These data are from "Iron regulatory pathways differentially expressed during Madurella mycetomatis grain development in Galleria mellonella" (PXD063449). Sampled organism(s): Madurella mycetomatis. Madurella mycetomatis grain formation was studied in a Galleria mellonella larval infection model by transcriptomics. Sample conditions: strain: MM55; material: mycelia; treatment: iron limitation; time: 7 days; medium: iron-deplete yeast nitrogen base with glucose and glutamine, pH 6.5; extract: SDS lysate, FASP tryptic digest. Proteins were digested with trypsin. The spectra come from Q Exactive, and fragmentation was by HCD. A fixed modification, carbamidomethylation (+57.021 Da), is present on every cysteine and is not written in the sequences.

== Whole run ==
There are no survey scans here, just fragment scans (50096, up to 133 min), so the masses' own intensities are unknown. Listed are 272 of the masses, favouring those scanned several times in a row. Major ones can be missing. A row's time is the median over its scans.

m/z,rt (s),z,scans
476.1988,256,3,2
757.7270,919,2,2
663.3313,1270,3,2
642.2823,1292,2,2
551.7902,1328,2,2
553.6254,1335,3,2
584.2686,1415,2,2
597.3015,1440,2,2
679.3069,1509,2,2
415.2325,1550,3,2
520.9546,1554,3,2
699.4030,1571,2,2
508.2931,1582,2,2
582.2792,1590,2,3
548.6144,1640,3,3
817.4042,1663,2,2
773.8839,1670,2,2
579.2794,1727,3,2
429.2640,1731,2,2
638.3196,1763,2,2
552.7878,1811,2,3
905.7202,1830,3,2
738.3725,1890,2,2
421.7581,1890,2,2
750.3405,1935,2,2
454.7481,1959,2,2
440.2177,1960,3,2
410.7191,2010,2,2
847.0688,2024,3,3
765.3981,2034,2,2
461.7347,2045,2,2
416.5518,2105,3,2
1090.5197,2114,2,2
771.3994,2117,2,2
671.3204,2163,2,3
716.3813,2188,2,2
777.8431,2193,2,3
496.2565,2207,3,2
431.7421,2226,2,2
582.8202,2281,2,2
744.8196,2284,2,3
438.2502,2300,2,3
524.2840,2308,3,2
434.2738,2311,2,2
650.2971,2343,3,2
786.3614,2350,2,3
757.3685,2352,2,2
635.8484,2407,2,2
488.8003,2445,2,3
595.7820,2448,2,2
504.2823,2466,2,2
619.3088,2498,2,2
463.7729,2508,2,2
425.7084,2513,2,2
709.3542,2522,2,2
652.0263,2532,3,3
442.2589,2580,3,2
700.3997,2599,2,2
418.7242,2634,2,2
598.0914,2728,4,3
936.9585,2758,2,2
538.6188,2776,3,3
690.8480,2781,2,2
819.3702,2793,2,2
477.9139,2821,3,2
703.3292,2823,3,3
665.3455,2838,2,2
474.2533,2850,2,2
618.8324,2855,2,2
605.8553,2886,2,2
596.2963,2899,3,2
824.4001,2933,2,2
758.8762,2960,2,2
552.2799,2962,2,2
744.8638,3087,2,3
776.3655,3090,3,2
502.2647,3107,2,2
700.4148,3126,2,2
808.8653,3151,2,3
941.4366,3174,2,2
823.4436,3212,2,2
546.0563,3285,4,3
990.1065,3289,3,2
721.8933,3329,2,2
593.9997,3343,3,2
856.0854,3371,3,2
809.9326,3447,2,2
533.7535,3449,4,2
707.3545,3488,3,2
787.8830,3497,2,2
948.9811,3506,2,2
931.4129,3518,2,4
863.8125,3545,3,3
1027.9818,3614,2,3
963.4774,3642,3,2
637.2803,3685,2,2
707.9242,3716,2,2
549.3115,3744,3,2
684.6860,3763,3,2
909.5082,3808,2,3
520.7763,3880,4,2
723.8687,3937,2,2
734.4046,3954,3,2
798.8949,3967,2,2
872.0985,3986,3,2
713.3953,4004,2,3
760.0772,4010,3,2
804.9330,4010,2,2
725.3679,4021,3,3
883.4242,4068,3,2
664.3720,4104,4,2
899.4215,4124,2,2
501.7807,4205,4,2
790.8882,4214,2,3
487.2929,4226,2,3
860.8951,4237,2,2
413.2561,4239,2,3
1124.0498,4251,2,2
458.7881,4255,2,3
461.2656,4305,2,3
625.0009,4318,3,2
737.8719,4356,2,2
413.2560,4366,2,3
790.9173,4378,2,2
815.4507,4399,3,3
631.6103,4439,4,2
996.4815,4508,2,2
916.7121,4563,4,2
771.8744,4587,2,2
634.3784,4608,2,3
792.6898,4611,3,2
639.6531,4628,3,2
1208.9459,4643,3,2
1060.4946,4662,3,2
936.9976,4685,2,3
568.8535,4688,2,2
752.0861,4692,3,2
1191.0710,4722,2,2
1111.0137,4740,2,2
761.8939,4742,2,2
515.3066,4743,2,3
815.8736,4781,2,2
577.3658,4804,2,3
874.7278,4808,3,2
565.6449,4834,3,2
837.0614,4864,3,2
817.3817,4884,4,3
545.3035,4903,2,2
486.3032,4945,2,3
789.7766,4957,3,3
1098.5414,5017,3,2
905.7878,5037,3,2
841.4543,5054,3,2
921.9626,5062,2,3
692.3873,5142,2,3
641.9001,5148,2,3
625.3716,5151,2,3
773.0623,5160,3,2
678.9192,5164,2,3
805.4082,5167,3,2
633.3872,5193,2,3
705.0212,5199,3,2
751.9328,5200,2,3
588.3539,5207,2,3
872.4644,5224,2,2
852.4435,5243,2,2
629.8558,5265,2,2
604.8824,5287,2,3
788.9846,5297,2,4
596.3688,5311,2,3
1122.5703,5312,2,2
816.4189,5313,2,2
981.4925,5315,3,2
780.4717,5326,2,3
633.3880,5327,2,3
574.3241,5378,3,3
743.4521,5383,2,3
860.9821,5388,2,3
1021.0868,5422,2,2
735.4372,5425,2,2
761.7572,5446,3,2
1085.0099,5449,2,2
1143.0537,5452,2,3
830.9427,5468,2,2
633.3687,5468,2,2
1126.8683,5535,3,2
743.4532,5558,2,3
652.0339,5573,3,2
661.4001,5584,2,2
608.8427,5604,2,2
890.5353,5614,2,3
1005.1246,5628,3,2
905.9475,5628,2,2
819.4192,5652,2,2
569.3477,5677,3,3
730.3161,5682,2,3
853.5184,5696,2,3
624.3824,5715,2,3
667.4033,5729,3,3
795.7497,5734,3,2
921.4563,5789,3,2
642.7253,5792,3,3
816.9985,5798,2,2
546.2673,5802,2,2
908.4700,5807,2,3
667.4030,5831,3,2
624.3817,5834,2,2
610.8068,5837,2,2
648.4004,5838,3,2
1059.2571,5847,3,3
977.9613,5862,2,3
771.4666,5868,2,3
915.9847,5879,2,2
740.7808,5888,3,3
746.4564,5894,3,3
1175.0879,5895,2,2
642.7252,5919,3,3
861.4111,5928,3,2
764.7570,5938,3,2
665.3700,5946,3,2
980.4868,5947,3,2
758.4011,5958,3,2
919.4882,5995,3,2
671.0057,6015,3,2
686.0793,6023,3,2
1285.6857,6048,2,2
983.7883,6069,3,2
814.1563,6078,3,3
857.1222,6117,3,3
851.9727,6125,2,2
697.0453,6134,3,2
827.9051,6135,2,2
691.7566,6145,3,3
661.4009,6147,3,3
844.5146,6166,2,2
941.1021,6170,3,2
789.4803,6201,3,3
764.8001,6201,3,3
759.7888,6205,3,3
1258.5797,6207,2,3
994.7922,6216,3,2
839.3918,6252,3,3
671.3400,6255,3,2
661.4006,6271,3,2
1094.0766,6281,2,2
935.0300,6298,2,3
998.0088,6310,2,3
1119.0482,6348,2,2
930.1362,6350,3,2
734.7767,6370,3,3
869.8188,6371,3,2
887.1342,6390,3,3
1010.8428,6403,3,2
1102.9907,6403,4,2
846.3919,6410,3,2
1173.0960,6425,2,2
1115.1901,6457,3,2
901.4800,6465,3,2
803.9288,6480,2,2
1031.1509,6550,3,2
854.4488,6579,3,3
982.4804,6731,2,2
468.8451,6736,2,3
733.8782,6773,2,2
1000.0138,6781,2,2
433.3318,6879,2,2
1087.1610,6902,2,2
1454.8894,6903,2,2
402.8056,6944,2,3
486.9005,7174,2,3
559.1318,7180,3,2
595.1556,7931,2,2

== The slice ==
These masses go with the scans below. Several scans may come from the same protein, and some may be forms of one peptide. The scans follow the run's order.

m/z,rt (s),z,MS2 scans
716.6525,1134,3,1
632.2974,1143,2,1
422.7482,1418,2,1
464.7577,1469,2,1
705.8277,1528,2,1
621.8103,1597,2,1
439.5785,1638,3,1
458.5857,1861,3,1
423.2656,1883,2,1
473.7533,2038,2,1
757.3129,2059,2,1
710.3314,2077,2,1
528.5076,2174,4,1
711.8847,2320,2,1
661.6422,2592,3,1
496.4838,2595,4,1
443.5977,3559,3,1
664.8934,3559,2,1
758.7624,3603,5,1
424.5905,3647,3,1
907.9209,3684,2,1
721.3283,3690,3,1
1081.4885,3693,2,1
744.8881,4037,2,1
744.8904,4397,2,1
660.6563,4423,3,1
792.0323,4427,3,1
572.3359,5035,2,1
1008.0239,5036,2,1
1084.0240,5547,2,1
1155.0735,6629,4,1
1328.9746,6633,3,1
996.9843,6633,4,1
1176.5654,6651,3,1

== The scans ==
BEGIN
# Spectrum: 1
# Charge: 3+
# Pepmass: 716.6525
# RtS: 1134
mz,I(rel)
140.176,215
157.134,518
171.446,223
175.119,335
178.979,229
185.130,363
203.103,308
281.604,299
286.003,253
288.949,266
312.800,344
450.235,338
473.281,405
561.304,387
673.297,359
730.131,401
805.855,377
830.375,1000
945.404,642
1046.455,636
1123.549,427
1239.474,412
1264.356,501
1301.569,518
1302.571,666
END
Peak annotations:
| m/z | ion |
|---|---|
| 175.119 | y1 |
| 830.375 | y8 |
| 945.404 | y9 |
| 1046.455 | y10 |
| 1301.569 | y13 |
| 185.130 | b2 |
| 157.134 | a2 |
| 1302.571 | y13 isotope |
First choice: ALTEGSSNSPASTDDSGAHSTR (confidence 90%)

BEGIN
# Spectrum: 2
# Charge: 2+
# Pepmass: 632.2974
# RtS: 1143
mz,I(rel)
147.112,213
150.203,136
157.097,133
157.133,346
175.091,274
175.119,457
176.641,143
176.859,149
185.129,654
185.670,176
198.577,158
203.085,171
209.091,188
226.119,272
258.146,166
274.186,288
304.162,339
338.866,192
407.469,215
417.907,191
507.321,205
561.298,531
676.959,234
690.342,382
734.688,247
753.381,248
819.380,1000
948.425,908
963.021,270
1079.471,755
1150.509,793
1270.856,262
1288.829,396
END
Peak annotations:
| m/z | ion |
|---|---|
| 175.119 | y1 |
| 304.162 | y2 |
| 561.298 | y4 |
| 690.342 | y5 |
| 819.380 | y6 |
| 948.425 | y7 |
| 1079.471 | y8 |
| 1150.509 | y9 |
| 185.129 | b2 |
| 157.133 | a2 |
| 175.091 | int AM-CO |
| 203.085 | int AM |
| 258.146 | int EK |
First choice: IAMEEEKEER (confidence 99%)

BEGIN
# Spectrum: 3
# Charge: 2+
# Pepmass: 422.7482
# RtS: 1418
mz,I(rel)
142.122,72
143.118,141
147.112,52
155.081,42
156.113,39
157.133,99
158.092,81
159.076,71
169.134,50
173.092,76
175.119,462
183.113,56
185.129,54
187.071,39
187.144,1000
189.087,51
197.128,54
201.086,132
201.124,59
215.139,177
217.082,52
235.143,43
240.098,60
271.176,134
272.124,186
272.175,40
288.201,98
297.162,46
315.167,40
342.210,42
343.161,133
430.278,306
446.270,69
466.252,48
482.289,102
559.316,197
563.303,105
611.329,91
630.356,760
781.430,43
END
Peak annotations:
| m/z | ion |
|---|---|
| 175.119 | y1 |
| 430.278 | y4 |
| 559.316 | y5 |
| 630.356 | y6 |
| 215.139 | b2 |
| 158.092 | y1-NH3 |
| 342.210 | y3-NH3 |
| 197.128 | b2-H2O |
| 187.144 | a2 |
| 155.081 | int TA-H2O |
| 157.133 | int AI-CO |
| 173.092 | int TA |
| 185.129 | int AI |
| 201.086 | int AE |
| 272.124 | int AEA |
First choice: LTAEAIAR (confidence 75%)

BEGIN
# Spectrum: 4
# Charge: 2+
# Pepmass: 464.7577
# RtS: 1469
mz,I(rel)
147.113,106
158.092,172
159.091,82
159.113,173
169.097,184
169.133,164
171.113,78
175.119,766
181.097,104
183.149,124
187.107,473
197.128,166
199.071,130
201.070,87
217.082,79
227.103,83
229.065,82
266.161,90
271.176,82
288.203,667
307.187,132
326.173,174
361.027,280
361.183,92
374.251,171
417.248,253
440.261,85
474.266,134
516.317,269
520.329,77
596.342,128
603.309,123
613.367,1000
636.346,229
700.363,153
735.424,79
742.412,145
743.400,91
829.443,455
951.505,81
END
Peak annotations:
| m/z | ion |
|---|---|
| 175.119 | y1 |
| 288.203 | y2 |
| 417.248 | y3 |
| 516.317 | y4 |
| 613.367 | y5 |
| 307.187 | y5++ |
| 742.412 | y6 |
| 829.443 | y7 |
| 187.107 | b2 |
| 158.092 | y1-NH3 |
| 271.176 | y2-NH3 |
| 596.342 | y5-NH3 |
| 169.097 | b2-H2O |
| 159.113 | a2 |
| 169.133 | int PV-CO |
| 197.128 | int PV |
| 199.071 | int SE-H2O |
| 217.082 | int SE |
| 227.103 | int EP |
| 326.173 | int EPV |
First choice: VSEPVEIR (confidence 99%)

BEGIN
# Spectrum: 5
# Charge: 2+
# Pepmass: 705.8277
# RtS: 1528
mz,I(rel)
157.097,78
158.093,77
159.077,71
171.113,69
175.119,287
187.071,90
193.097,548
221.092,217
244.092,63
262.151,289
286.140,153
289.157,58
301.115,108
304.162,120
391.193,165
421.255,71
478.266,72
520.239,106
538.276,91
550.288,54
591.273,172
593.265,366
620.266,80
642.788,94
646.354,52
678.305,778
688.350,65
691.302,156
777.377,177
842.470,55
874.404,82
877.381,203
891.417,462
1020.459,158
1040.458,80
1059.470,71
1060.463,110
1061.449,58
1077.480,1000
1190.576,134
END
Peak annotations:
| m/z | ion |
|---|---|
| 175.119 | y1 |
| 262.151 | y2 |
| 591.273 | y5 |
| 678.305 | y6 |
| 777.377 | y7 |
| 1077.480 | y10 |
| 1190.576 | y11 |
| 221.092 | b2 |
| 391.193 | b4 |
| 520.239 | b5 |
| 891.417 | b9 |
| 1020.459 | b10 |
| 158.093 | y1-NH3 |
| 1059.470 | y10-H2O |
| 1060.463 | y10-NH3 |
| 874.404 | b9-NH3 |
| 193.097 | a2 |
| 159.077 | int SA |
| 171.113 | int IG |
| 187.071 | int GE |
| 244.092 | int EN |
| 301.115 | int GEN |
First choice: GYIGENVSAEESR (confidence 99%)

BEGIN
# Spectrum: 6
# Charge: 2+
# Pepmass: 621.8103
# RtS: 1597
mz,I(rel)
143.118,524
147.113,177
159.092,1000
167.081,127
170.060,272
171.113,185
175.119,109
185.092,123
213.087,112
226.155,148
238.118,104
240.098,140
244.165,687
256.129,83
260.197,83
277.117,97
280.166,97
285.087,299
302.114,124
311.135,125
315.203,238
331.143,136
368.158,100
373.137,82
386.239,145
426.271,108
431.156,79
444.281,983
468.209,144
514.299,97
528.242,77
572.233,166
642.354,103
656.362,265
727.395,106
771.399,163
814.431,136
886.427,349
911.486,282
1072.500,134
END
Peak annotations:
| m/z | ion |
|---|---|
| 147.113 | y1 |
| 244.165 | y2 |
| 315.203 | y3 |
| 386.239 | y4 |
| 514.299 | y5 |
| 642.354 | y6 |
| 771.399 | y7 |
| 886.427 | y8 |
| 1072.500 | y9 |
| 171.113 | b2 |
| 226.155 | y2-H2O |
| 528.242 | y9-NH3++ |
| 143.118 | a2 |
| 302.114 | int WD |
| 373.137 | int DEQ |
| 431.156 | int WDE |
| 159.092 | W immonium |
First choice: AVWDEQQAAPK (confidence 99%)

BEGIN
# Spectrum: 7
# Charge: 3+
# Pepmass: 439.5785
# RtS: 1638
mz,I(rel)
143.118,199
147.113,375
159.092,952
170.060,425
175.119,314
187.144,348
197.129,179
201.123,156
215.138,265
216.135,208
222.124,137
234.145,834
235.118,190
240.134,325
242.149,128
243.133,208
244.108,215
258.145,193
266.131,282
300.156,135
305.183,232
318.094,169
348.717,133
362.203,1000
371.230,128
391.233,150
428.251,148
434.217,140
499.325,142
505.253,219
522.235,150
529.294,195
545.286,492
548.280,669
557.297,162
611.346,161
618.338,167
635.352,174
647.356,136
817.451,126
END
Peak annotations:
| m/z | ion |
|---|---|
| 147.113 | y1 |
| 234.145 | y2 |
| 305.183 | y3 |
| 362.203 | y4 |
| 548.280 | y5 |
| 647.356 | y6 |
| 817.451 | y8 |
| 243.133 | b2 |
| 371.230 | b3 |
| 557.297 | b5 |
| 216.135 | y2-H2O |
| 266.131 | y5-NH3++ |
| 529.294 | y10-NH3++ |
| 215.138 | a2 |
| 240.134 | int EK-H2O |
| 244.108 | int WG |
| 258.145 | int EK |
| 300.156 | int EGL |
| 428.251 | int KEGL |
| 159.092 | W immonium |
First choice: IEKEGLVWGASK (confidence 99%)

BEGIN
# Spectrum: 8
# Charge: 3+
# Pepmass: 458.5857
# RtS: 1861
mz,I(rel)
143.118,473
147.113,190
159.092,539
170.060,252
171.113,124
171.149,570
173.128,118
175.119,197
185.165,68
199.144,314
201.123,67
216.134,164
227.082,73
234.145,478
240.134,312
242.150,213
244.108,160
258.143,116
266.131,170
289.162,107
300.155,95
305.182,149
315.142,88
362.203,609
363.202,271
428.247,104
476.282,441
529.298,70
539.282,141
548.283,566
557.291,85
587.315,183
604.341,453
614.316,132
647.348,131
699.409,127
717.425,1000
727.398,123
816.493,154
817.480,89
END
Relative to scan 7, the neutral mass is about 57.02 Da heavier. Recurring here: scan 7's y1, y2, y3, y4, y5 and y6. Shifted by that mass: that scan's b2 to 300.155 (b3 here), b3 to 428.247 (b4 here), b5 to 614.316 (b6 here).
Peak annotations:
| m/z | ion |
|---|---|
| 147.113 | y1 |
| 234.145 | y2 |
| 305.182 | y3 |
| 362.203 | y4 |
| 548.283 | y5 |
| 647.348 | y6 |
| 171.113 | b2 |
| 300.155 | b3 |
| 428.247 | b4 |
| 557.291 | b5 |
| 614.316 | b6 |
| 727.398 | b7 |
| 216.134 | y2-H2O |
| 266.131 | y5-NH3++ |
| 539.282 | b5-H2O |
| 143.118 | a2 |
| 529.298 | a5 |
| 240.134 | int EK-H2O |
| 244.108 | int WG |
| 258.143 | int EK |
| 159.092 | W immonium |
First choice: GIEKEGLVWGASK (confidence 99%)
Apparently also in the isolation window: VVLQLSTR/2 at m/z 458.28, with y1 175.119, b2 199.144, y4 476.282, y5 604.341, y6 717.425, y7 816.493

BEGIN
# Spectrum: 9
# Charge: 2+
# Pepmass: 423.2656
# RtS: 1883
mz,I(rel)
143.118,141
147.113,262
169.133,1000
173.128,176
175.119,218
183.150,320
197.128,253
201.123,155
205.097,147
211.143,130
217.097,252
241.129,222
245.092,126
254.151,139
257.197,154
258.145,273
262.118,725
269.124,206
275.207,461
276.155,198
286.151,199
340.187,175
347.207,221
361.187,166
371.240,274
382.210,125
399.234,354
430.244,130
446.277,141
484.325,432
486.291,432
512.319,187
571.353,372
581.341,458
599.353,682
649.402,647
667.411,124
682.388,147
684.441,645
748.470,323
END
Peak annotations:
| m/z | ion |
|---|---|
| 147.113 | y1 |
| 275.207 | y2 |
| 649.402 | y6 |
| 748.470 | y7 |
| 197.128 | b2 |
| 254.151 | b3 |
| 257.197 | y2-H2O |
| 682.388 | b7-NH3 |
| 169.133 | a2 |
| 262.118 | int GFG |
| 361.187 | int VGFG |
| 446.277 | int FGIK |
First choice: PVGFGIKK (confidence 95%)

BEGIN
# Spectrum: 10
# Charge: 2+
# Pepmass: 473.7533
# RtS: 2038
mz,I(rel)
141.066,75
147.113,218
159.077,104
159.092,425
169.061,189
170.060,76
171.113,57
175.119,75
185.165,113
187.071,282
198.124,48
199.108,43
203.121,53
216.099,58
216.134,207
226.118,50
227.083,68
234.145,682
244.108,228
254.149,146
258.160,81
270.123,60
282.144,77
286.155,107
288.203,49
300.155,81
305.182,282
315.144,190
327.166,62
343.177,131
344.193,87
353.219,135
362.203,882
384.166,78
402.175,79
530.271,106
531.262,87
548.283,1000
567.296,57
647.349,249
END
Compared with scan 7, this peptide measures about 370.22 Da lighter. Recurring here: that scan's y1, y2, y3, y4, y5 and y6. Shifted by that mass: that scan's b5 to 187.071 (b2 here).
Peak annotations:
| m/z | ion |
|---|---|
| 147.113 | y1 |
| 234.145 | y2 |
| 305.182 | y3 |
| 362.203 | y4 |
| 548.283 | y5 |
| 647.349 | y6 |
| 187.071 | b2 |
| 300.155 | b3 |
| 216.134 | y2-H2O |
| 344.193 | y4-H2O |
| 530.271 | y5-H2O |
| 169.061 | b2-H2O |
| 282.144 | b3-H2O |
| 567.296 | b5-H2O |
| 159.077 | a2 |
| 171.113 | int GL |
| 216.099 | int GAS |
| 244.108 | int WG |
| 258.160 | int VW-CO |
| 286.155 | int VW |
| 315.144 | int WGA |
| 343.177 | int VWG |
| 402.175 | int WGAS |
| 159.092 | W immonium |
First choice: EGLVWGASK (confidence 99%)

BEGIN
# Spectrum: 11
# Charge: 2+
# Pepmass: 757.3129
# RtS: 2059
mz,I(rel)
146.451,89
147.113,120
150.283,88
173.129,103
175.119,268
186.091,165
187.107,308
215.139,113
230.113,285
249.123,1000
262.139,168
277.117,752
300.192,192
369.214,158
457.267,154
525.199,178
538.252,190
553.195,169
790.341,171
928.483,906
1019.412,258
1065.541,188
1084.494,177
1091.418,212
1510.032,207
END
Peak annotations:
| m/z | ion |
|---|---|
| 147.113 | y1 |
| 262.139 | y2 |
| 538.252 | y4 |
| 790.341 | y6 |
| 1019.412 | y8 |
| 277.117 | b2 |
| 249.123 | a2 |
First choice: FEFADNDHFEDK (confidence 90%)

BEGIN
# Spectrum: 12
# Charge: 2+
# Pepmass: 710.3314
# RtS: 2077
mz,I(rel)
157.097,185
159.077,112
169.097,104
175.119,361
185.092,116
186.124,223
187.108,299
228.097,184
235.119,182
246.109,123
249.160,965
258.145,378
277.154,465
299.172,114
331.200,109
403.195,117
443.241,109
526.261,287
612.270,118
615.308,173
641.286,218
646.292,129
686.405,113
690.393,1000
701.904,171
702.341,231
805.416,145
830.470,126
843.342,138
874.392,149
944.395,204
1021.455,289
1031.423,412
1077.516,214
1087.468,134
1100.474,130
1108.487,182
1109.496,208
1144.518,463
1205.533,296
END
Peak annotations:
| m/z | ion |
|---|---|
| 175.119 | y1 |
| 615.308 | y5 |
| 702.341 | y6 |
| 874.392 | y8 |
| 1021.455 | y9 |
| 1108.487 | y10 |
| 1205.533 | y11 |
| 186.124 | a2 |
| 1109.496 | y10 isotope |
First choice: NVPSFGDSPEVDR with an M+1 precursor (confidence 99%)

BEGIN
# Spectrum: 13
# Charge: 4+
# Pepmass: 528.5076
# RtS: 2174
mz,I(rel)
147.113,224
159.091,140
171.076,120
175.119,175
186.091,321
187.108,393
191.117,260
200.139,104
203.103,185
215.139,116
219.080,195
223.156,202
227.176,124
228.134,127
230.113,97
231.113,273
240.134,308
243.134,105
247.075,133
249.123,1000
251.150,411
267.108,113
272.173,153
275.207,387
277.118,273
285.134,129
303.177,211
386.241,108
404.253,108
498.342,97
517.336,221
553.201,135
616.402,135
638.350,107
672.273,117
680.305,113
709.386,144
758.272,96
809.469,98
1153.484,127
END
Peak annotations:
| m/z | ion |
|---|---|
| 147.113 | y1 |
| 275.207 | y2 |
| 404.253 | y3 |
| 517.336 | y4 |
| 616.402 | y5 |
| 277.118 | b2 |
| 386.241 | y3-H2O |
| 249.123 | a2 |
First choice: FEFADNDHFEDKVLEKK (confidence 90%)

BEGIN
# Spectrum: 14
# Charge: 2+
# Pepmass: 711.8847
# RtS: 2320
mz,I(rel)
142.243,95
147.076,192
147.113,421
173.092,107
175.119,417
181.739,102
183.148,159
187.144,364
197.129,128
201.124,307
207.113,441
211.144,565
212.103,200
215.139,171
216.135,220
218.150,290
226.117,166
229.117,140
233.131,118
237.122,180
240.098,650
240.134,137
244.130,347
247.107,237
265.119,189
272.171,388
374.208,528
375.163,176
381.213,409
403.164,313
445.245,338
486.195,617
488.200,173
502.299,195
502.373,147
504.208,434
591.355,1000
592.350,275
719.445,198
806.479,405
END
Peak annotations:
| m/z | ion |
|---|---|
| 147.113 | y1 |
| 218.150 | y2 |
| 381.213 | y3 |
| 591.355 | y5 |
| 719.445 | y6 |
| 806.479 | y7 |
| 240.098 | b2 |
| 403.164 | b3 |
| 504.208 | b4 |
| 201.124 | y2-NH3 |
| 502.299 | y9-NH3++ |
| 486.195 | b4-H2O |
| 212.103 | a2 |
| 375.163 | a3 |
| 183.148 | int PL-CO |
| 187.144 | int TL-CO |
| 197.129 | int TL-H2O |
| 211.144 | int PL |
| 215.139 | int TL |
| 216.135 | int SK |
| 237.122 | int YT-CO |
| 247.107 | int YT-H2O |
| 265.119 | int YT |
| 374.208 | int PLY |
| 445.245 | int PLYA |
First choice: [-17.0265]-QQYTLSKPLYAK (confidence 99%)

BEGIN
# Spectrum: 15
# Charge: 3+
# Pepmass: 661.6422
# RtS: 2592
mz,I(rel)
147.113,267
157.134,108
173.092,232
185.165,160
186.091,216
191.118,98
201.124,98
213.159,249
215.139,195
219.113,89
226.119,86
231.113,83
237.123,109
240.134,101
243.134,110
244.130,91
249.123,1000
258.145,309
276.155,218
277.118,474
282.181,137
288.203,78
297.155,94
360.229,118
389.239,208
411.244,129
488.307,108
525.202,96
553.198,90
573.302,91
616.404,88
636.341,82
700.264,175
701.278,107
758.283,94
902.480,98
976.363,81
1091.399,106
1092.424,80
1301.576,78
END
Relative to scan 13, this peptide measures about 128.10 Da lighter. Shared peaks include scan 13's b2 and y1. Shifted by that mass: that scan's y3 to 276.155 (y2 here), y4 to 389.239 (y3 here), y5 to 488.307 (y4 here).
Peak annotations:
| m/z | ion |
|---|---|
| 147.113 | y1 |
| 276.155 | y2 |
| 389.239 | y3 |
| 488.307 | y4 |
| 616.404 | y5 |
| 277.118 | b2 |
| 258.145 | y2-H2O |
| 249.123 | a2 |
| 185.165 | int VL-CO |
| 191.118 | int FA-CO |
| 213.159 | int VL |
| 215.139 | int LE-CO |
| 219.113 | int FA |
| 243.134 | int LE |
| 244.130 | int DK |
First choice: FEFADNDHFEDKVLEK (confidence 90%)

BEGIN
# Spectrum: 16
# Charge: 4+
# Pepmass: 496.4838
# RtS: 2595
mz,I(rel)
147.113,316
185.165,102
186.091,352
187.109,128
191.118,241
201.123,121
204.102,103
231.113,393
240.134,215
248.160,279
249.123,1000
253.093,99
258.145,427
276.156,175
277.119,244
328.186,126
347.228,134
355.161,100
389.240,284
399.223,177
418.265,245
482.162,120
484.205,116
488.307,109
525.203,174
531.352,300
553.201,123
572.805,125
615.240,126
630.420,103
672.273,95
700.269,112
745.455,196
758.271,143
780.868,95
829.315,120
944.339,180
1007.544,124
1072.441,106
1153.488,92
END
Same neutral mass as scan 15, in a different charge state and at about the same time. Shared peaks include scan 15's b2, y1, y2, y3 and y4.
Peak annotations:
| m/z | ion |
|---|---|
| 147.113 | y1 |
| 276.156 | y2 |
| 389.240 | y3 |
| 488.307 | y4 |
| 1007.544 | y8 |
| 572.805 | y9++ |
| 277.119 | b2 |
| 258.145 | y2-H2O |
| 249.123 | a2 |
| 482.162 | int DNDH |
First choice: FEFADNDHFEDKVLEK (confidence 90%)

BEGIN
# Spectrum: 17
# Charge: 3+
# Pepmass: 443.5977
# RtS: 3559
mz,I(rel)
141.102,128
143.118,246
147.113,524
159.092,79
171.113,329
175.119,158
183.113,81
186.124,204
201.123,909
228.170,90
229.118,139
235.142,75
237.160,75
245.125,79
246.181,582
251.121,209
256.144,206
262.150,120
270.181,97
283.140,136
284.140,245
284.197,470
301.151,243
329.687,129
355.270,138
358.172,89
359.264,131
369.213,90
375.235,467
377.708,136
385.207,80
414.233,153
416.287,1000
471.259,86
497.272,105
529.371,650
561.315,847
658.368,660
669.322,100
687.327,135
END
Peak annotations:
| m/z | ion |
|---|---|
| 147.113 | y1 |
| 246.181 | y2 |
| 359.264 | y3 |
| 416.287 | y4 |
| 529.371 | y5 |
| 186.124 | b2 |
| 301.151 | b3 |
| 414.233 | b4 |
| 687.327 | b7 |
| 228.170 | y2-H2O |
| 283.140 | b3-H2O |
| 497.272 | b5-H2O |
| 669.322 | b7-H2O |
| 270.181 | int GLV |
| 284.197 | int GLL |
First choice: GKDLTDGLLGLVK (confidence 99%)

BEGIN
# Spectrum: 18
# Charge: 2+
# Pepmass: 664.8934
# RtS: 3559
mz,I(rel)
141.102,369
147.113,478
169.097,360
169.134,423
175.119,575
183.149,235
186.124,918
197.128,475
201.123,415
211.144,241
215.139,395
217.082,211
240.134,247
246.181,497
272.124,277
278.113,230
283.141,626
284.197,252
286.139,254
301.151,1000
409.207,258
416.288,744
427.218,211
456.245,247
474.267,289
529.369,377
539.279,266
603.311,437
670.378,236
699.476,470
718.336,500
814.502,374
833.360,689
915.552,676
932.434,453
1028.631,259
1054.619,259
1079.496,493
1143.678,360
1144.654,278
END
Same neutral mass as scan 17, at another charge and at about the same time. Recurring here: scan 17's b2, b3, y1, y2, y4 and y5.
Peak annotations:
| m/z | ion |
|---|---|
| 147.113 | y1 |
| 246.181 | y2 |
| 416.288 | y4 |
| 529.369 | y5 |
| 699.476 | y7 |
| 814.502 | y8 |
| 915.552 | y9 |
| 1028.631 | y10 |
| 186.124 | b2 |
| 301.151 | b3 |
| 169.097 | b2-NH3 |
| 283.141 | b3-H2O |
| 197.128 | int LT-H2O |
| 215.139 | int LT |
| 217.082 | int TD |
| 284.197 | int GLL |
| 286.139 | int DGL |
First choice: GKDLTDGLLGLVK (confidence 99%)

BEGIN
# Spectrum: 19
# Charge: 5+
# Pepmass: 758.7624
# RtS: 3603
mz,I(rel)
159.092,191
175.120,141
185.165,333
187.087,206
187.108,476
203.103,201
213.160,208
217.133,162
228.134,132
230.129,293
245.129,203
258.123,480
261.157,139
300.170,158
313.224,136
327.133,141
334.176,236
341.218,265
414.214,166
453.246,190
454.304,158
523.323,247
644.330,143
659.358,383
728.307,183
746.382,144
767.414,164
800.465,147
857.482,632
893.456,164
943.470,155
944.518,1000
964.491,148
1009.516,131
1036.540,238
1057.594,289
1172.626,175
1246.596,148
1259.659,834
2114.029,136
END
Peak annotations:
| m/z | ion |
|---|---|
| 261.157 | y2 |
| 659.358 | y6 |
| 746.382 | y7 |
| 893.456 | y8 |
| 964.491 | y9 |
| 213.160 | b2 |
| 185.165 | a2 |
First choice: IVNDTNALQPDHGKEDDFKVDDNPFAFSPGMLNK with an M+1 precursor (confidence 50%)

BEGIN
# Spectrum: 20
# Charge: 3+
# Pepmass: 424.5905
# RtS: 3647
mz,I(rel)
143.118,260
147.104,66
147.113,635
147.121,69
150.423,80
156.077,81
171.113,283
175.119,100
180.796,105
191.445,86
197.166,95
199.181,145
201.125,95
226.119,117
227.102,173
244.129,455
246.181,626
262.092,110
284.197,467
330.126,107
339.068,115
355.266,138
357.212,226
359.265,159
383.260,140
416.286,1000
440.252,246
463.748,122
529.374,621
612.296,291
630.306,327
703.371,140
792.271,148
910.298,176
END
Compared with scan 17, the neutral mass is about 57.02 Da lighter. Shared peaks include that scan's y1, y2, y3, y4 and y5. Shifted by that mass: that scan's b3 to 244.129 (b2 here), b4 to 357.212 (b3 here), b7 to 630.306 (b6 here).
Peak annotations:
| m/z | ion |
|---|---|
| 147.113 | y1 |
| 246.181 | y2 |
| 359.265 | y3 |
| 416.286 | y4 |
| 529.374 | y5 |
| 244.129 | b2 |
| 357.212 | b3 |
| 630.306 | b6 |
| 226.119 | b2-H2O |
| 227.102 | b2-NH3 |
| 440.252 | b4-H2O |
| 612.296 | b6-H2O |
| 143.118 | int GL-CO |
| 171.113 | int GL |
| 284.197 | int GLL |
First choice: KDLTDGLLGLVK (confidence 99%)

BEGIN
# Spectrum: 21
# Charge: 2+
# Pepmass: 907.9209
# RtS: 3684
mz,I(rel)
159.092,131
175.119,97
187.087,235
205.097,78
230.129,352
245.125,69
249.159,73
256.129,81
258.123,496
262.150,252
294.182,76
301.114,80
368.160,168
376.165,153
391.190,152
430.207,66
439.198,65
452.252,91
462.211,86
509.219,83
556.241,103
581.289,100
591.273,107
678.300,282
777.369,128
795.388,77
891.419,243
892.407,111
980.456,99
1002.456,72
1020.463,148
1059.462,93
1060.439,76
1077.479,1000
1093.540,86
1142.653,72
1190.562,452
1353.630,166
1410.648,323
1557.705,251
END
Against scan 5, the neutral mass is about 404.19 Da heavier. The peaks in common include that scan's y1, y2, y5, y6, y7, y10 and y11. Shifted by that mass: that scan's b4 to 795.388 (b7 here).
Peak annotations:
| m/z | ion |
|---|---|
| 175.119 | y1 |
| 262.150 | y2 |
| 391.190 | y3 |
| 591.273 | y5 |
| 678.300 | y6 |
| 777.369 | y7 |
| 891.419 | y8 |
| 1020.463 | y9 |
| 1077.479 | y10 |
| 1190.562 | y11 |
| 1353.630 | y12 |
| 1410.648 | y13 |
| 1557.705 | y14 |
| 258.123 | b2 |
| 462.211 | b4 |
| 795.388 | b7 |
| 245.125 | y2-NH3 |
| 1002.456 | y9-H2O |
| 1059.462 | y10-H2O |
| 1060.439 | y10-NH3 |
| 230.129 | a2 |
| 205.097 | int FG |
| 301.114 | int GEN |
| 368.160 | int FGY |
| 159.092 | W immonium |
First choice: AWFGYIGENVSAEESR (confidence 99%)

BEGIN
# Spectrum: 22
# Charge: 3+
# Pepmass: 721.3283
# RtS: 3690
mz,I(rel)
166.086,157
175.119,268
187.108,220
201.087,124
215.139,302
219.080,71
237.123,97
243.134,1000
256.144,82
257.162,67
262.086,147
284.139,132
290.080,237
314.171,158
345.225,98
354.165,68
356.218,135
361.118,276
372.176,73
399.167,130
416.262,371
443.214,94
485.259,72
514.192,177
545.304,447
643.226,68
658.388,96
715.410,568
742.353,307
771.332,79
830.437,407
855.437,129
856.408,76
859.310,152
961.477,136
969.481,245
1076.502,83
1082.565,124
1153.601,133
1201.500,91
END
Peak annotations:
| m/z | ion |
|---|---|
| 175.119 | y1 |
| 345.225 | y3 |
| 416.262 | y4 |
| 545.304 | y5 |
| 658.388 | y6 |
| 715.410 | y7 |
| 830.437 | y8 |
| 961.477 | y9 |
| 1076.502 | y10 |
| 1201.500 | b10 |
| 257.162 | y2-NH3 |
| 187.108 | a2 |
| 314.171 | int LEA |
| 399.167 | int PWD |
| 514.192 | int PWDD |
First choice: DVKPWDDETDMDGLEAAVR (confidence 99%)

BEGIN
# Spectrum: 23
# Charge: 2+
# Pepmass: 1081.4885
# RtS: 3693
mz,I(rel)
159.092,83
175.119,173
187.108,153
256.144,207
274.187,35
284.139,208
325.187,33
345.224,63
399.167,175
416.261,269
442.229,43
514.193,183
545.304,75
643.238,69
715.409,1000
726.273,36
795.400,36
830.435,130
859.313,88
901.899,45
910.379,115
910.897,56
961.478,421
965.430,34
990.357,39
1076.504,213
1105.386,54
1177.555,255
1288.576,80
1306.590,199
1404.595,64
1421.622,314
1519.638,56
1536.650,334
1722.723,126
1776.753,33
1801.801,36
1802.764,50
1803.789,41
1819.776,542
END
The same neutral mass as scan 22, in a different charge state and at about the same time. Recurring here: that scan's y1, y3, y4, y5, y7, y8, y9 and y10.
Peak annotations:
| m/z | ion |
|---|---|
| 175.119 | y1 |
| 274.187 | y2 |
| 345.224 | y3 |
| 416.261 | y4 |
| 545.304 | y5 |
| 715.409 | y7 |
| 830.435 | y8 |
| 961.478 | y9 |
| 1076.504 | y10 |
| 1177.555 | y11 |
| 1306.590 | y12 |
| 1421.622 | y13 |
| 1536.650 | y14 |
| 1722.723 | y15 |
| 1819.776 | y16 |
| 1288.576 | y12-H2O |
| 1404.595 | y13-NH3 |
| 1802.764 | y16-NH3 |
| 965.430 | y17-H2O++ |
| 325.187 | b3-H2O |
| 187.108 | a2 |
| 256.144 | int PW-CO |
| 284.139 | int PW |
| 399.167 | int PWD |
| 514.193 | int PWDD |
| 643.238 | int PWDDE |
| 159.092 | W immonium |
First choice: DVKPWDDETDMDGLEAAVR (confidence 99%)

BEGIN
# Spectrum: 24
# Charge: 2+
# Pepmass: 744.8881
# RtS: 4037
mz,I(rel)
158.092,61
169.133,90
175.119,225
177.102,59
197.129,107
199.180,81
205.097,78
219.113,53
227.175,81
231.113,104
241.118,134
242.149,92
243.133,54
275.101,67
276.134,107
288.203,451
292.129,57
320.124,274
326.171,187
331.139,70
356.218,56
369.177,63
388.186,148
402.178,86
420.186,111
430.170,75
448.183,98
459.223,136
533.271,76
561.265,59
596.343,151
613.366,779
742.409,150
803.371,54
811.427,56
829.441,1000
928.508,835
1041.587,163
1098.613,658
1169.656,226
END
Relative to scan 4, this peptide measures about 560.26 Da heavier. Shared peaks include that scan's y1, y2, y5, y6 and y7.
Peak annotations:
| m/z | ion |
|---|---|
| 175.119 | y1 |
| 288.203 | y2 |
| 613.366 | y5 |
| 742.409 | y6 |
| 829.441 | y7 |
| 928.508 | y8 |
| 1041.587 | y9 |
| 1098.613 | y10 |
| 1169.656 | y11 |
| 320.124 | b3 |
| 448.183 | b5 |
| 561.265 | b6 |
| 158.092 | y1-NH3 |
| 596.343 | y5-NH3 |
| 811.427 | y7-H2O |
| 430.170 | b5-H2O |
| 292.129 | a3 |
| 420.186 | a5 |
| 533.271 | a6 |
| 169.133 | int PV-CO |
| 177.102 | int GF-CO |
| 197.129 | int PV |
| 205.097 | int GF |
| 219.113 | int FA |
| 242.149 | int AGL |
| 243.133 | int EI |
| 276.134 | int GFA |
| 326.171 | int EPV |
First choice: DGFAGLVSEPVEIR (confidence 99%)

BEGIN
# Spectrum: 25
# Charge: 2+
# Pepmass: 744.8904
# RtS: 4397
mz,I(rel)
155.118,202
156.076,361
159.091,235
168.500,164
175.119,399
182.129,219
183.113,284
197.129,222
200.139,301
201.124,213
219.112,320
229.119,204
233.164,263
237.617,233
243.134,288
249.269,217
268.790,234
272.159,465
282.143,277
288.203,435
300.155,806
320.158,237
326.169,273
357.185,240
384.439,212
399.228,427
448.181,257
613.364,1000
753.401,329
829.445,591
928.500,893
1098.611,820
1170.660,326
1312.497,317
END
Same precursor as scan 24, but 6 min later. Shared peaks include that scan's b5, y1, y2, y5, y7, y8 and y10.
Peak annotations:
| m/z | ion |
|---|---|
| 175.119 | y1 |
| 288.203 | y2 |
| 613.364 | y5 |
| 829.445 | y7 |
| 928.500 | y8 |
| 1098.611 | y10 |
| 448.181 | b5 |
| 399.228 | y3-H2O |
| 326.169 | int EPV |
First choice: DGFAGLVSEPVEIR (confidence 99%)

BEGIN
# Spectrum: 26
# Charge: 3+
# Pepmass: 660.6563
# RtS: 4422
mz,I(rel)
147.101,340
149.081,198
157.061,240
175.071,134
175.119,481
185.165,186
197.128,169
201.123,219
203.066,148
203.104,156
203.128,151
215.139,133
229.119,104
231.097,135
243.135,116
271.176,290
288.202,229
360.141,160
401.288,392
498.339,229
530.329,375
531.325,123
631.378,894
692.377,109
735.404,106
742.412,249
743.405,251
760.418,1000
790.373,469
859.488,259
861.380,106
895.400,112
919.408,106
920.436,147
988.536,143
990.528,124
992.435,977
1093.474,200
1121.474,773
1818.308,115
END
Peak annotations:
| m/z | ion |
|---|---|
| 175.119 | y1 |
| 288.202 | y2 |
| 401.288 | y3 |
| 530.329 | y4 |
| 631.378 | y5 |
| 760.418 | y6 |
| 859.488 | y7 |
| 988.536 | y8 |
| 203.066 | b2 |
| 992.435 | b8 |
| 1121.474 | b9 |
| 271.176 | y2-NH3 |
| 742.412 | y6-H2O |
| 175.071 | a2 |
| 1093.474 | a9 |
| 201.123 | int DL-CO |
| 203.104 | int ET-CO |
| 215.139 | int LE-CO |
| 229.119 | int DL |
| 231.097 | int ET |
| 243.135 | int LE |
| 360.141 | int ETE |
First choice: SDLEREFDEVETEIIR (confidence 99%)

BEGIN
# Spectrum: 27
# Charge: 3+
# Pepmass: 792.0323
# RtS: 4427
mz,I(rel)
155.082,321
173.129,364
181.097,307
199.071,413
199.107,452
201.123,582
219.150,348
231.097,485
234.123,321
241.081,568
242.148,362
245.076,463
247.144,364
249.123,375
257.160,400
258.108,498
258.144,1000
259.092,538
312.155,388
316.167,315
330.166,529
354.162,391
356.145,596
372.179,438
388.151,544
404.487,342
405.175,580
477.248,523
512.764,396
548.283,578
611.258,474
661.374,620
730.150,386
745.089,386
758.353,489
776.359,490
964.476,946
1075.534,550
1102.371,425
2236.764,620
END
Peak annotations:
| m/z | ion |
|---|---|
| 477.248 | y4 |
| 548.283 | y5 |
| 661.374 | y6 |
| 964.476 | y9 |
| 259.092 | b2 |
| 372.179 | b3 |
| 776.359 | b6 |
| 257.160 | y2-H2O |
| 258.144 | y2-NH3 |
| 241.081 | b2-H2O |
| 354.162 | b3-H2O |
| 611.258 | b5-H2O |
| 231.097 | a2 |
| 312.155 | int TDI-H2O |
| 330.166 | int TDI |
| 405.175 | int QEF |
First choice: EEIQEFEDYVQSTDIAAMQK (confidence 90%)

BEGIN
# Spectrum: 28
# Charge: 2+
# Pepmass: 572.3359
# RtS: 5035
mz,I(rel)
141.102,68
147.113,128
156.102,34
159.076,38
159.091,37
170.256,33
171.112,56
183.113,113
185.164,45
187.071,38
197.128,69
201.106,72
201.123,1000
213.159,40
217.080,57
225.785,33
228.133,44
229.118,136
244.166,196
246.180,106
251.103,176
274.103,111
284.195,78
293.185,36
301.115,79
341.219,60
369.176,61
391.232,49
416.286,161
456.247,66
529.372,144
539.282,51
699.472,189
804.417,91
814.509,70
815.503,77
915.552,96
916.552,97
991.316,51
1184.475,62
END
Compared with scan 20, this peptide measures about 128.09 Da lighter. Shared peaks include scan 20's y1, y2, y4 and y5. Moved by the same mass: that scan's b3 to 229.118 (b2 here).
Peak annotations:
| m/z | ion |
|---|---|
| 147.113 | y1 |
| 246.180 | y2 |
| 416.286 | y4 |
| 529.372 | y5 |
| 699.472 | y7 |
| 814.509 | y8 |
| 915.552 | y9 |
| 229.118 | b2 |
| 201.123 | a2 |
| 171.112 | int GL |
| 185.164 | int LV-CO |
| 213.159 | int LV |
| 217.080 | int TD |
| 274.103 | int TDG |
| 284.195 | int GLL |
| 341.219 | int GLLG |
| 916.552 | y9 isotope |
First choice: DLTDGLLGLVK (confidence 99%)

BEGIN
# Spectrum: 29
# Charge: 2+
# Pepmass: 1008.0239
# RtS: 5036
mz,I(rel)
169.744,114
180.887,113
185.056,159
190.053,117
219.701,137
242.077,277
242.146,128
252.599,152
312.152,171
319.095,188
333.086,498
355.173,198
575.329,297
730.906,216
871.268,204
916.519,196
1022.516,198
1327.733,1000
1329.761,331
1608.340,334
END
Peak annotations:
| m/z | ion |
|---|---|
| 575.329 | y5 |
| 916.519 | y8 |
| 1327.733 | y12 |
| 333.086 | b3 |
First choice: DCGILQPNSLVLEGPVFR with an M+1 precursor (confidence 60%)

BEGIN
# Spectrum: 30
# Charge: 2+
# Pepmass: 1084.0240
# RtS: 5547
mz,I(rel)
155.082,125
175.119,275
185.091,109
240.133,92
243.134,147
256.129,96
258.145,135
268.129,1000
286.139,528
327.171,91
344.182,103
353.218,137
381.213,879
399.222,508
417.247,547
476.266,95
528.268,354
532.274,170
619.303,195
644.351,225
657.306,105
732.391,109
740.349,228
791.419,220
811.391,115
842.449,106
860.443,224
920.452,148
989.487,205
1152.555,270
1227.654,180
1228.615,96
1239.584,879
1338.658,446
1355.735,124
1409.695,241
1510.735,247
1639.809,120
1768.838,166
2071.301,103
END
Peak annotations:
| m/z | ion |
|---|---|
| 175.119 | y1 |
| 417.247 | y3 |
| 532.274 | y4 |
| 619.303 | y5 |
| 732.391 | y6 |
| 860.443 | y7 |
| 989.487 | y8 |
| 1152.555 | y9 |
| 1239.584 | y10 |
| 1338.658 | y11 |
| 1409.695 | y12 |
| 1510.735 | y13 |
| 1639.809 | y14 |
| 1768.838 | y15 |
| 185.091 | b2 |
| 286.139 | b3 |
| 399.222 | b4 |
| 528.268 | b5 |
| 657.306 | b6 |
| 842.449 | y7-H2O |
| 268.129 | b3-H2O |
| 381.213 | b4-H2O |
| 740.349 | b7-H2O |
| 811.391 | b8-H2O |
| 258.145 | a3 |
| 243.134 | int LE |
| 344.182 | int TLE |
First choice: [+42.0106]-AATLEETAVSYEQLSDLER (confidence 99%)

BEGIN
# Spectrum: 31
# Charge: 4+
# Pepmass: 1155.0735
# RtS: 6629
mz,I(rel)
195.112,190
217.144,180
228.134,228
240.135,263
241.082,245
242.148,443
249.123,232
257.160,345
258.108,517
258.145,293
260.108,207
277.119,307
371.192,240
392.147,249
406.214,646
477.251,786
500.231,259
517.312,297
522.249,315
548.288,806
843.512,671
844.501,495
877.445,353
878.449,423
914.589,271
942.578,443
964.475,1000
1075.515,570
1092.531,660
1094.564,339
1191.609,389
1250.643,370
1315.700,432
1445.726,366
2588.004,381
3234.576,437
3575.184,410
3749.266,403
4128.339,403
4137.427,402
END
Peak annotations:
| m/z | ion |
|---|---|
| 406.214 | y3 |
| 477.251 | y4 |
| 548.288 | y5 |
| 877.445 | y8 |
| 964.475 | y9 |
| 1092.531 | y10 |
| 1191.609 | y11 |
| 517.312 | b4 |
| 843.512 | b7 |
| 942.578 | b8 |
| 1315.700 | b11 |
| 1250.643 | b21++ |
| 257.160 | y2-H2O |
| 258.145 | y2-NH3 |
| 1075.515 | y10-NH3 |
| 914.589 | a8 |
| 228.134 | int IN |
| 242.148 | int QI |
| 249.123 | int EF-CO |
| 258.108 | int QE |
| 260.108 | int MQ |
| 277.119 | int EF |
| 371.192 | int ELQ |
| 392.147 | int FED |
| 878.449 | y8 isotope |
First choice: KFQINLVVEDEKISLDELQEEIQEFEDYVQSTDIAAMQK with an M+2 precursor (confidence 90%)

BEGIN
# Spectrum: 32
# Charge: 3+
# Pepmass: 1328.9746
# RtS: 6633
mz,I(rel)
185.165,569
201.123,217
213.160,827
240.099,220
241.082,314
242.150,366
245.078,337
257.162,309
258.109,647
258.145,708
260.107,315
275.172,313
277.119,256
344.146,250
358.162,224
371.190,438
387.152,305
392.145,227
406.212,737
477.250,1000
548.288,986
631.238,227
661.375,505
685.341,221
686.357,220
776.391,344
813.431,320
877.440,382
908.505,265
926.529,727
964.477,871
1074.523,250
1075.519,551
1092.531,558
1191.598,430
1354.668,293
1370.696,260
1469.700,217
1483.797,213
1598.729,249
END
Relative to scan 27, the neutral mass is about 1610.83 Da heavier. The peaks in common include that scan's y4, y5, y6 and y9.
Peak annotations:
| m/z | ion |
|---|---|
| 275.172 | y2 |
| 406.212 | y3 |
| 477.250 | y4 |
| 548.288 | y5 |
| 661.375 | y6 |
| 776.391 | y7 |
| 877.440 | y8 |
| 964.477 | y9 |
| 1092.531 | y10 |
| 1191.598 | y11 |
| 1354.668 | y12 |
| 1469.700 | y13 |
| 1598.729 | y14 |
| 213.160 | b2 |
| 685.341 | b6 |
| 813.431 | b7 |
| 926.529 | b8 |
| 1370.696 | b12 |
| 1483.797 | b13 |
| 257.162 | y2-H2O |
| 258.145 | y2-NH3 |
| 1074.523 | y10-H2O |
| 1075.519 | y10-NH3 |
| 908.505 | b8-H2O |
| 185.165 | a2 |
| 201.123 | int IS |
| 240.099 | int QE-H2O |
| 242.150 | int LQ |
| 245.078 | int ED |
| 258.109 | int QE |
| 260.107 | int MQ |
| 277.119 | int EF |
| 344.146 | int VED |
| 358.162 | int LDE |
| 371.190 | int ELQ |
| 387.152 | int QEE |
| 392.145 | int FED |
First choice: LVVEDEKISLDELQEEIQEFEDYVQSTDIAAMQK (confidence 99%)

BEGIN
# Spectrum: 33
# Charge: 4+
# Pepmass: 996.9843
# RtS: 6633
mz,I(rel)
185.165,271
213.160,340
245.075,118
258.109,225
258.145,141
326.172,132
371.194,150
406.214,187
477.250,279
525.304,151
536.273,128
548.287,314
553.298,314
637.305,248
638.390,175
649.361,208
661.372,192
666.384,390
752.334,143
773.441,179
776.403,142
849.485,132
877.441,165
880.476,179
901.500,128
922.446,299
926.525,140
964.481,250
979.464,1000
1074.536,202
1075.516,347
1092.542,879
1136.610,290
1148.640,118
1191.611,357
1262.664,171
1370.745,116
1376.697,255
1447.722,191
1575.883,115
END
Same neutral mass as scan 32, in a different charge state and at about the same time. Recurring here: scan 32's y4, y5, y6, y7, y8, y9, y10 and y11.
Peak annotations:
| m/z | ion |
|---|---|
| 406.214 | y3 |
| 477.250 | y4 |
| 548.287 | y5 |
| 661.372 | y6 |
| 776.403 | y7 |
| 877.441 | y8 |
| 964.481 | y9 |
| 1092.542 | y10 |
| 1191.611 | y11 |
| 213.160 | b2 |
| 926.525 | b8 |
| 258.145 | y2-NH3 |
| 1074.536 | y10-H2O |
| 1075.516 | y10-NH3 |
| 185.165 | a2 |
| 258.109 | int QE |
| 371.194 | int ELQ |
First choice: LVVEDEKISLDELQEEIQEFEDYVQSTDIAAMQK (confidence 90%)

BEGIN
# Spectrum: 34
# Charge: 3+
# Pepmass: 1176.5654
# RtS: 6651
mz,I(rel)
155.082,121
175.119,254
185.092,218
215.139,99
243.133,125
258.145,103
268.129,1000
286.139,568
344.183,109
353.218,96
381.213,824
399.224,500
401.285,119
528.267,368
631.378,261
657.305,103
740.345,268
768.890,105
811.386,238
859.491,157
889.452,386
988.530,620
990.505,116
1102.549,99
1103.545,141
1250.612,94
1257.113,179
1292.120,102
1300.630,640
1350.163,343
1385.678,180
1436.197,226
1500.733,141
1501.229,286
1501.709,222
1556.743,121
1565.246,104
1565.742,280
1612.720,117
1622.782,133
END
Against scan 30, this peptide measures about 1360.64 Da heavier. Shared peaks include that scan's b2, b3, b4, b5, b6 and y1.
Peak annotations:
| m/z | ion |
|---|---|
| 175.119 | y1 |
| 401.285 | y3 |
| 631.378 | y5 |
| 859.491 | y7 |
| 988.530 | y8 |
| 1103.545 | y9 |
| 1250.612 | y10 |
| 889.452 | y14++ |
| 1257.113 | y20++ |
| 1300.630 | y21++ |
| 1350.163 | y22++ |
| 1385.678 | y23++ |
| 1436.197 | y24++ |
| 1500.733 | y25++ |
| 1565.246 | y26++ |
| 185.092 | b2 |
| 286.139 | b3 |
| 399.224 | b4 |
| 528.267 | b5 |
| 657.305 | b6 |
| 1102.549 | y18-NH3++ |
| 1292.120 | y21-NH3++ |
| 1556.743 | y26-NH3++ |
| 268.129 | b3-H2O |
| 381.213 | b4-H2O |
| 740.345 | b7-H2O |
| 811.386 | b8-H2O |
| 258.145 | a3 |
| 215.139 | int TL |
| 243.133 | int LE |
| 344.183 | int TLE |
| 1501.229 | y25++ isotope |
| 1565.742 | y26++ isotope |
First choice: [+42.0106]-AATLEETAVSYEQLSDLEREFDEVETEIIR (confidence 99%)

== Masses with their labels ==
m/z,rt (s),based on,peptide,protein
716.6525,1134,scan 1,ALTEGSSNSPASTDDSGAHSTR,Calcium-transporting ATPase (A0A175W3K7)
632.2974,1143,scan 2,IAMEEEKEER,Protein SET (A0A175W2Y5)
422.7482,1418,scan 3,LTAEAIAR (uncertain),"Calcium-transporting ATPase (A0A175W3K7), if the peptide is right"
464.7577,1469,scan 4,VSEPVEIR,Protein SET (A0A175W2Y5)
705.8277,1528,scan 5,GYIGENVSAEESR,Protein SET (A0A175W2Y5)
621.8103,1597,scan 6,AVWDEQQAAPK,Protein SET (A0A175W2Y5)
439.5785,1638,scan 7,IEKEGLVWGASK,Elongation factor 1-beta (A0A175W804)
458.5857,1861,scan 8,GIEKEGLVWGASK,Elongation factor 1-beta (A0A175W804)
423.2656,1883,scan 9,PVGFGIKK,Elongation factor 1-beta (A0A175W804)
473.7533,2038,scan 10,EGLVWGASK,Elongation factor 1-beta (A0A175W804)
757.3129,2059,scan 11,FEFADNDHFEDK,Protein SET (A0A175W2Y5)
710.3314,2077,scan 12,NVPSFGDSPEVDR with an M+1 precursor,Calcium-transporting ATPase (A0A175W3K7)
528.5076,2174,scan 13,FEFADNDHFEDKVLEKK,Protein SET (A0A175W2Y5)
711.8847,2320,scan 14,[-17.0265]-QQYTLSKPLYAK,Protein SET (A0A175W2Y5)
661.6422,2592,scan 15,FEFADNDHFEDKVLEK,Protein SET (A0A175W2Y5)
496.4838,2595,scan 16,FEFADNDHFEDKVLEK,Protein SET (A0A175W2Y5)
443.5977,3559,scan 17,GKDLTDGLLGLVK,Protein SET (A0A175W2Y5)
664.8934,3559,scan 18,GKDLTDGLLGLVK,Protein SET (A0A175W2Y5)
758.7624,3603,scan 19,IVNDTNALQPDHGKEDDFKVDDNPFAFSPGMLNK with an M+1 precursor (only a guess),"Calcium-transporting ATPase (A0A175W3K7), if the peptide is right"
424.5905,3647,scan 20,KDLTDGLLGLVK,Protein SET (A0A175W2Y5)
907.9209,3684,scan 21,AWFGYIGENVSAEESR,Protein SET (A0A175W2Y5)
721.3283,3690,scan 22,DVKPWDDETDMDGLEAAVR,Elongation factor 1-beta (A0A175W804)
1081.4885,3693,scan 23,DVKPWDDETDMDGLEAAVR,Elongation factor 1-beta (A0A175W804)
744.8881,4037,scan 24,DGFAGLVSEPVEIR,Protein SET (A0A175W2Y5)
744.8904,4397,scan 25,DGFAGLVSEPVEIR,Protein SET (A0A175W2Y5)
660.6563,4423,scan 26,SDLEREFDEVETEIIR,Protein SET (A0A175W2Y5)
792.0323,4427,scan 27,EEIQEFEDYVQSTDIAAMQK,Elongation factor 1-beta (A0A175W804)
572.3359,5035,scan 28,DLTDGLLGLVK,Protein SET (A0A175W2Y5)
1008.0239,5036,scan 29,DCGILQPNSLVLEGPVFR with an M+1 precursor (uncertain),"Calcium-transporting ATPase (A0A175W3K7), if the peptide is right"
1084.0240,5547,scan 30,[+42.0106]-AATLEETAVSYEQLSDLER,Protein SET (A0A175W2Y5)
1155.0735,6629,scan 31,KFQINLVVEDEKISLDELQEEIQEFEDYVQSTDIAAMQK with an M+2 precursor,Elongation factor 1-beta (A0A175W804)
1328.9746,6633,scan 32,LVVEDEKISLDELQEEIQEFEDYVQSTDIAAMQK,Elongation factor 1-beta (A0A175W804)
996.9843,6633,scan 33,LVVEDEKISLDELQEEIQEFEDYVQSTDIAAMQK,Elongation factor 1-beta (A0A175W804)
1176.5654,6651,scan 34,[+42.0106]-AATLEETAVSYEQLSDLEREFDEVETEIIR,Protein SET (A0A175W2Y5)

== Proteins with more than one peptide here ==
- Scans 1 and 12: 2 peptides of Calcium-transporting ATPase (MMYC01_205527, A0A175W3K7). These scans cover residues 132-144 and 233-254 of its 1408 residues. Scans 3, 19 and 29 may belong here too.
- Scans 2, 4, 5, 6, 11, 13, 14, 15, 16, 17, 18, 20, 21, 24, 25, 26, 28, 30 and 34: 16 peptides of Protein SET (MMYC01_204204, A0A175W2Y5). These scans cover residues 2-43, 108-124, 132-145, 149-172 and 209-234 of its 335 residues.
- Scans 7, 8, 9, 10, 22, 23, 27, 31, 32 and 33: 8 peptides of Elongation factor 1-beta (MMYC01_202552, A0A175W804). These scans cover residues 150-181 and 184-229 of its 230 residues.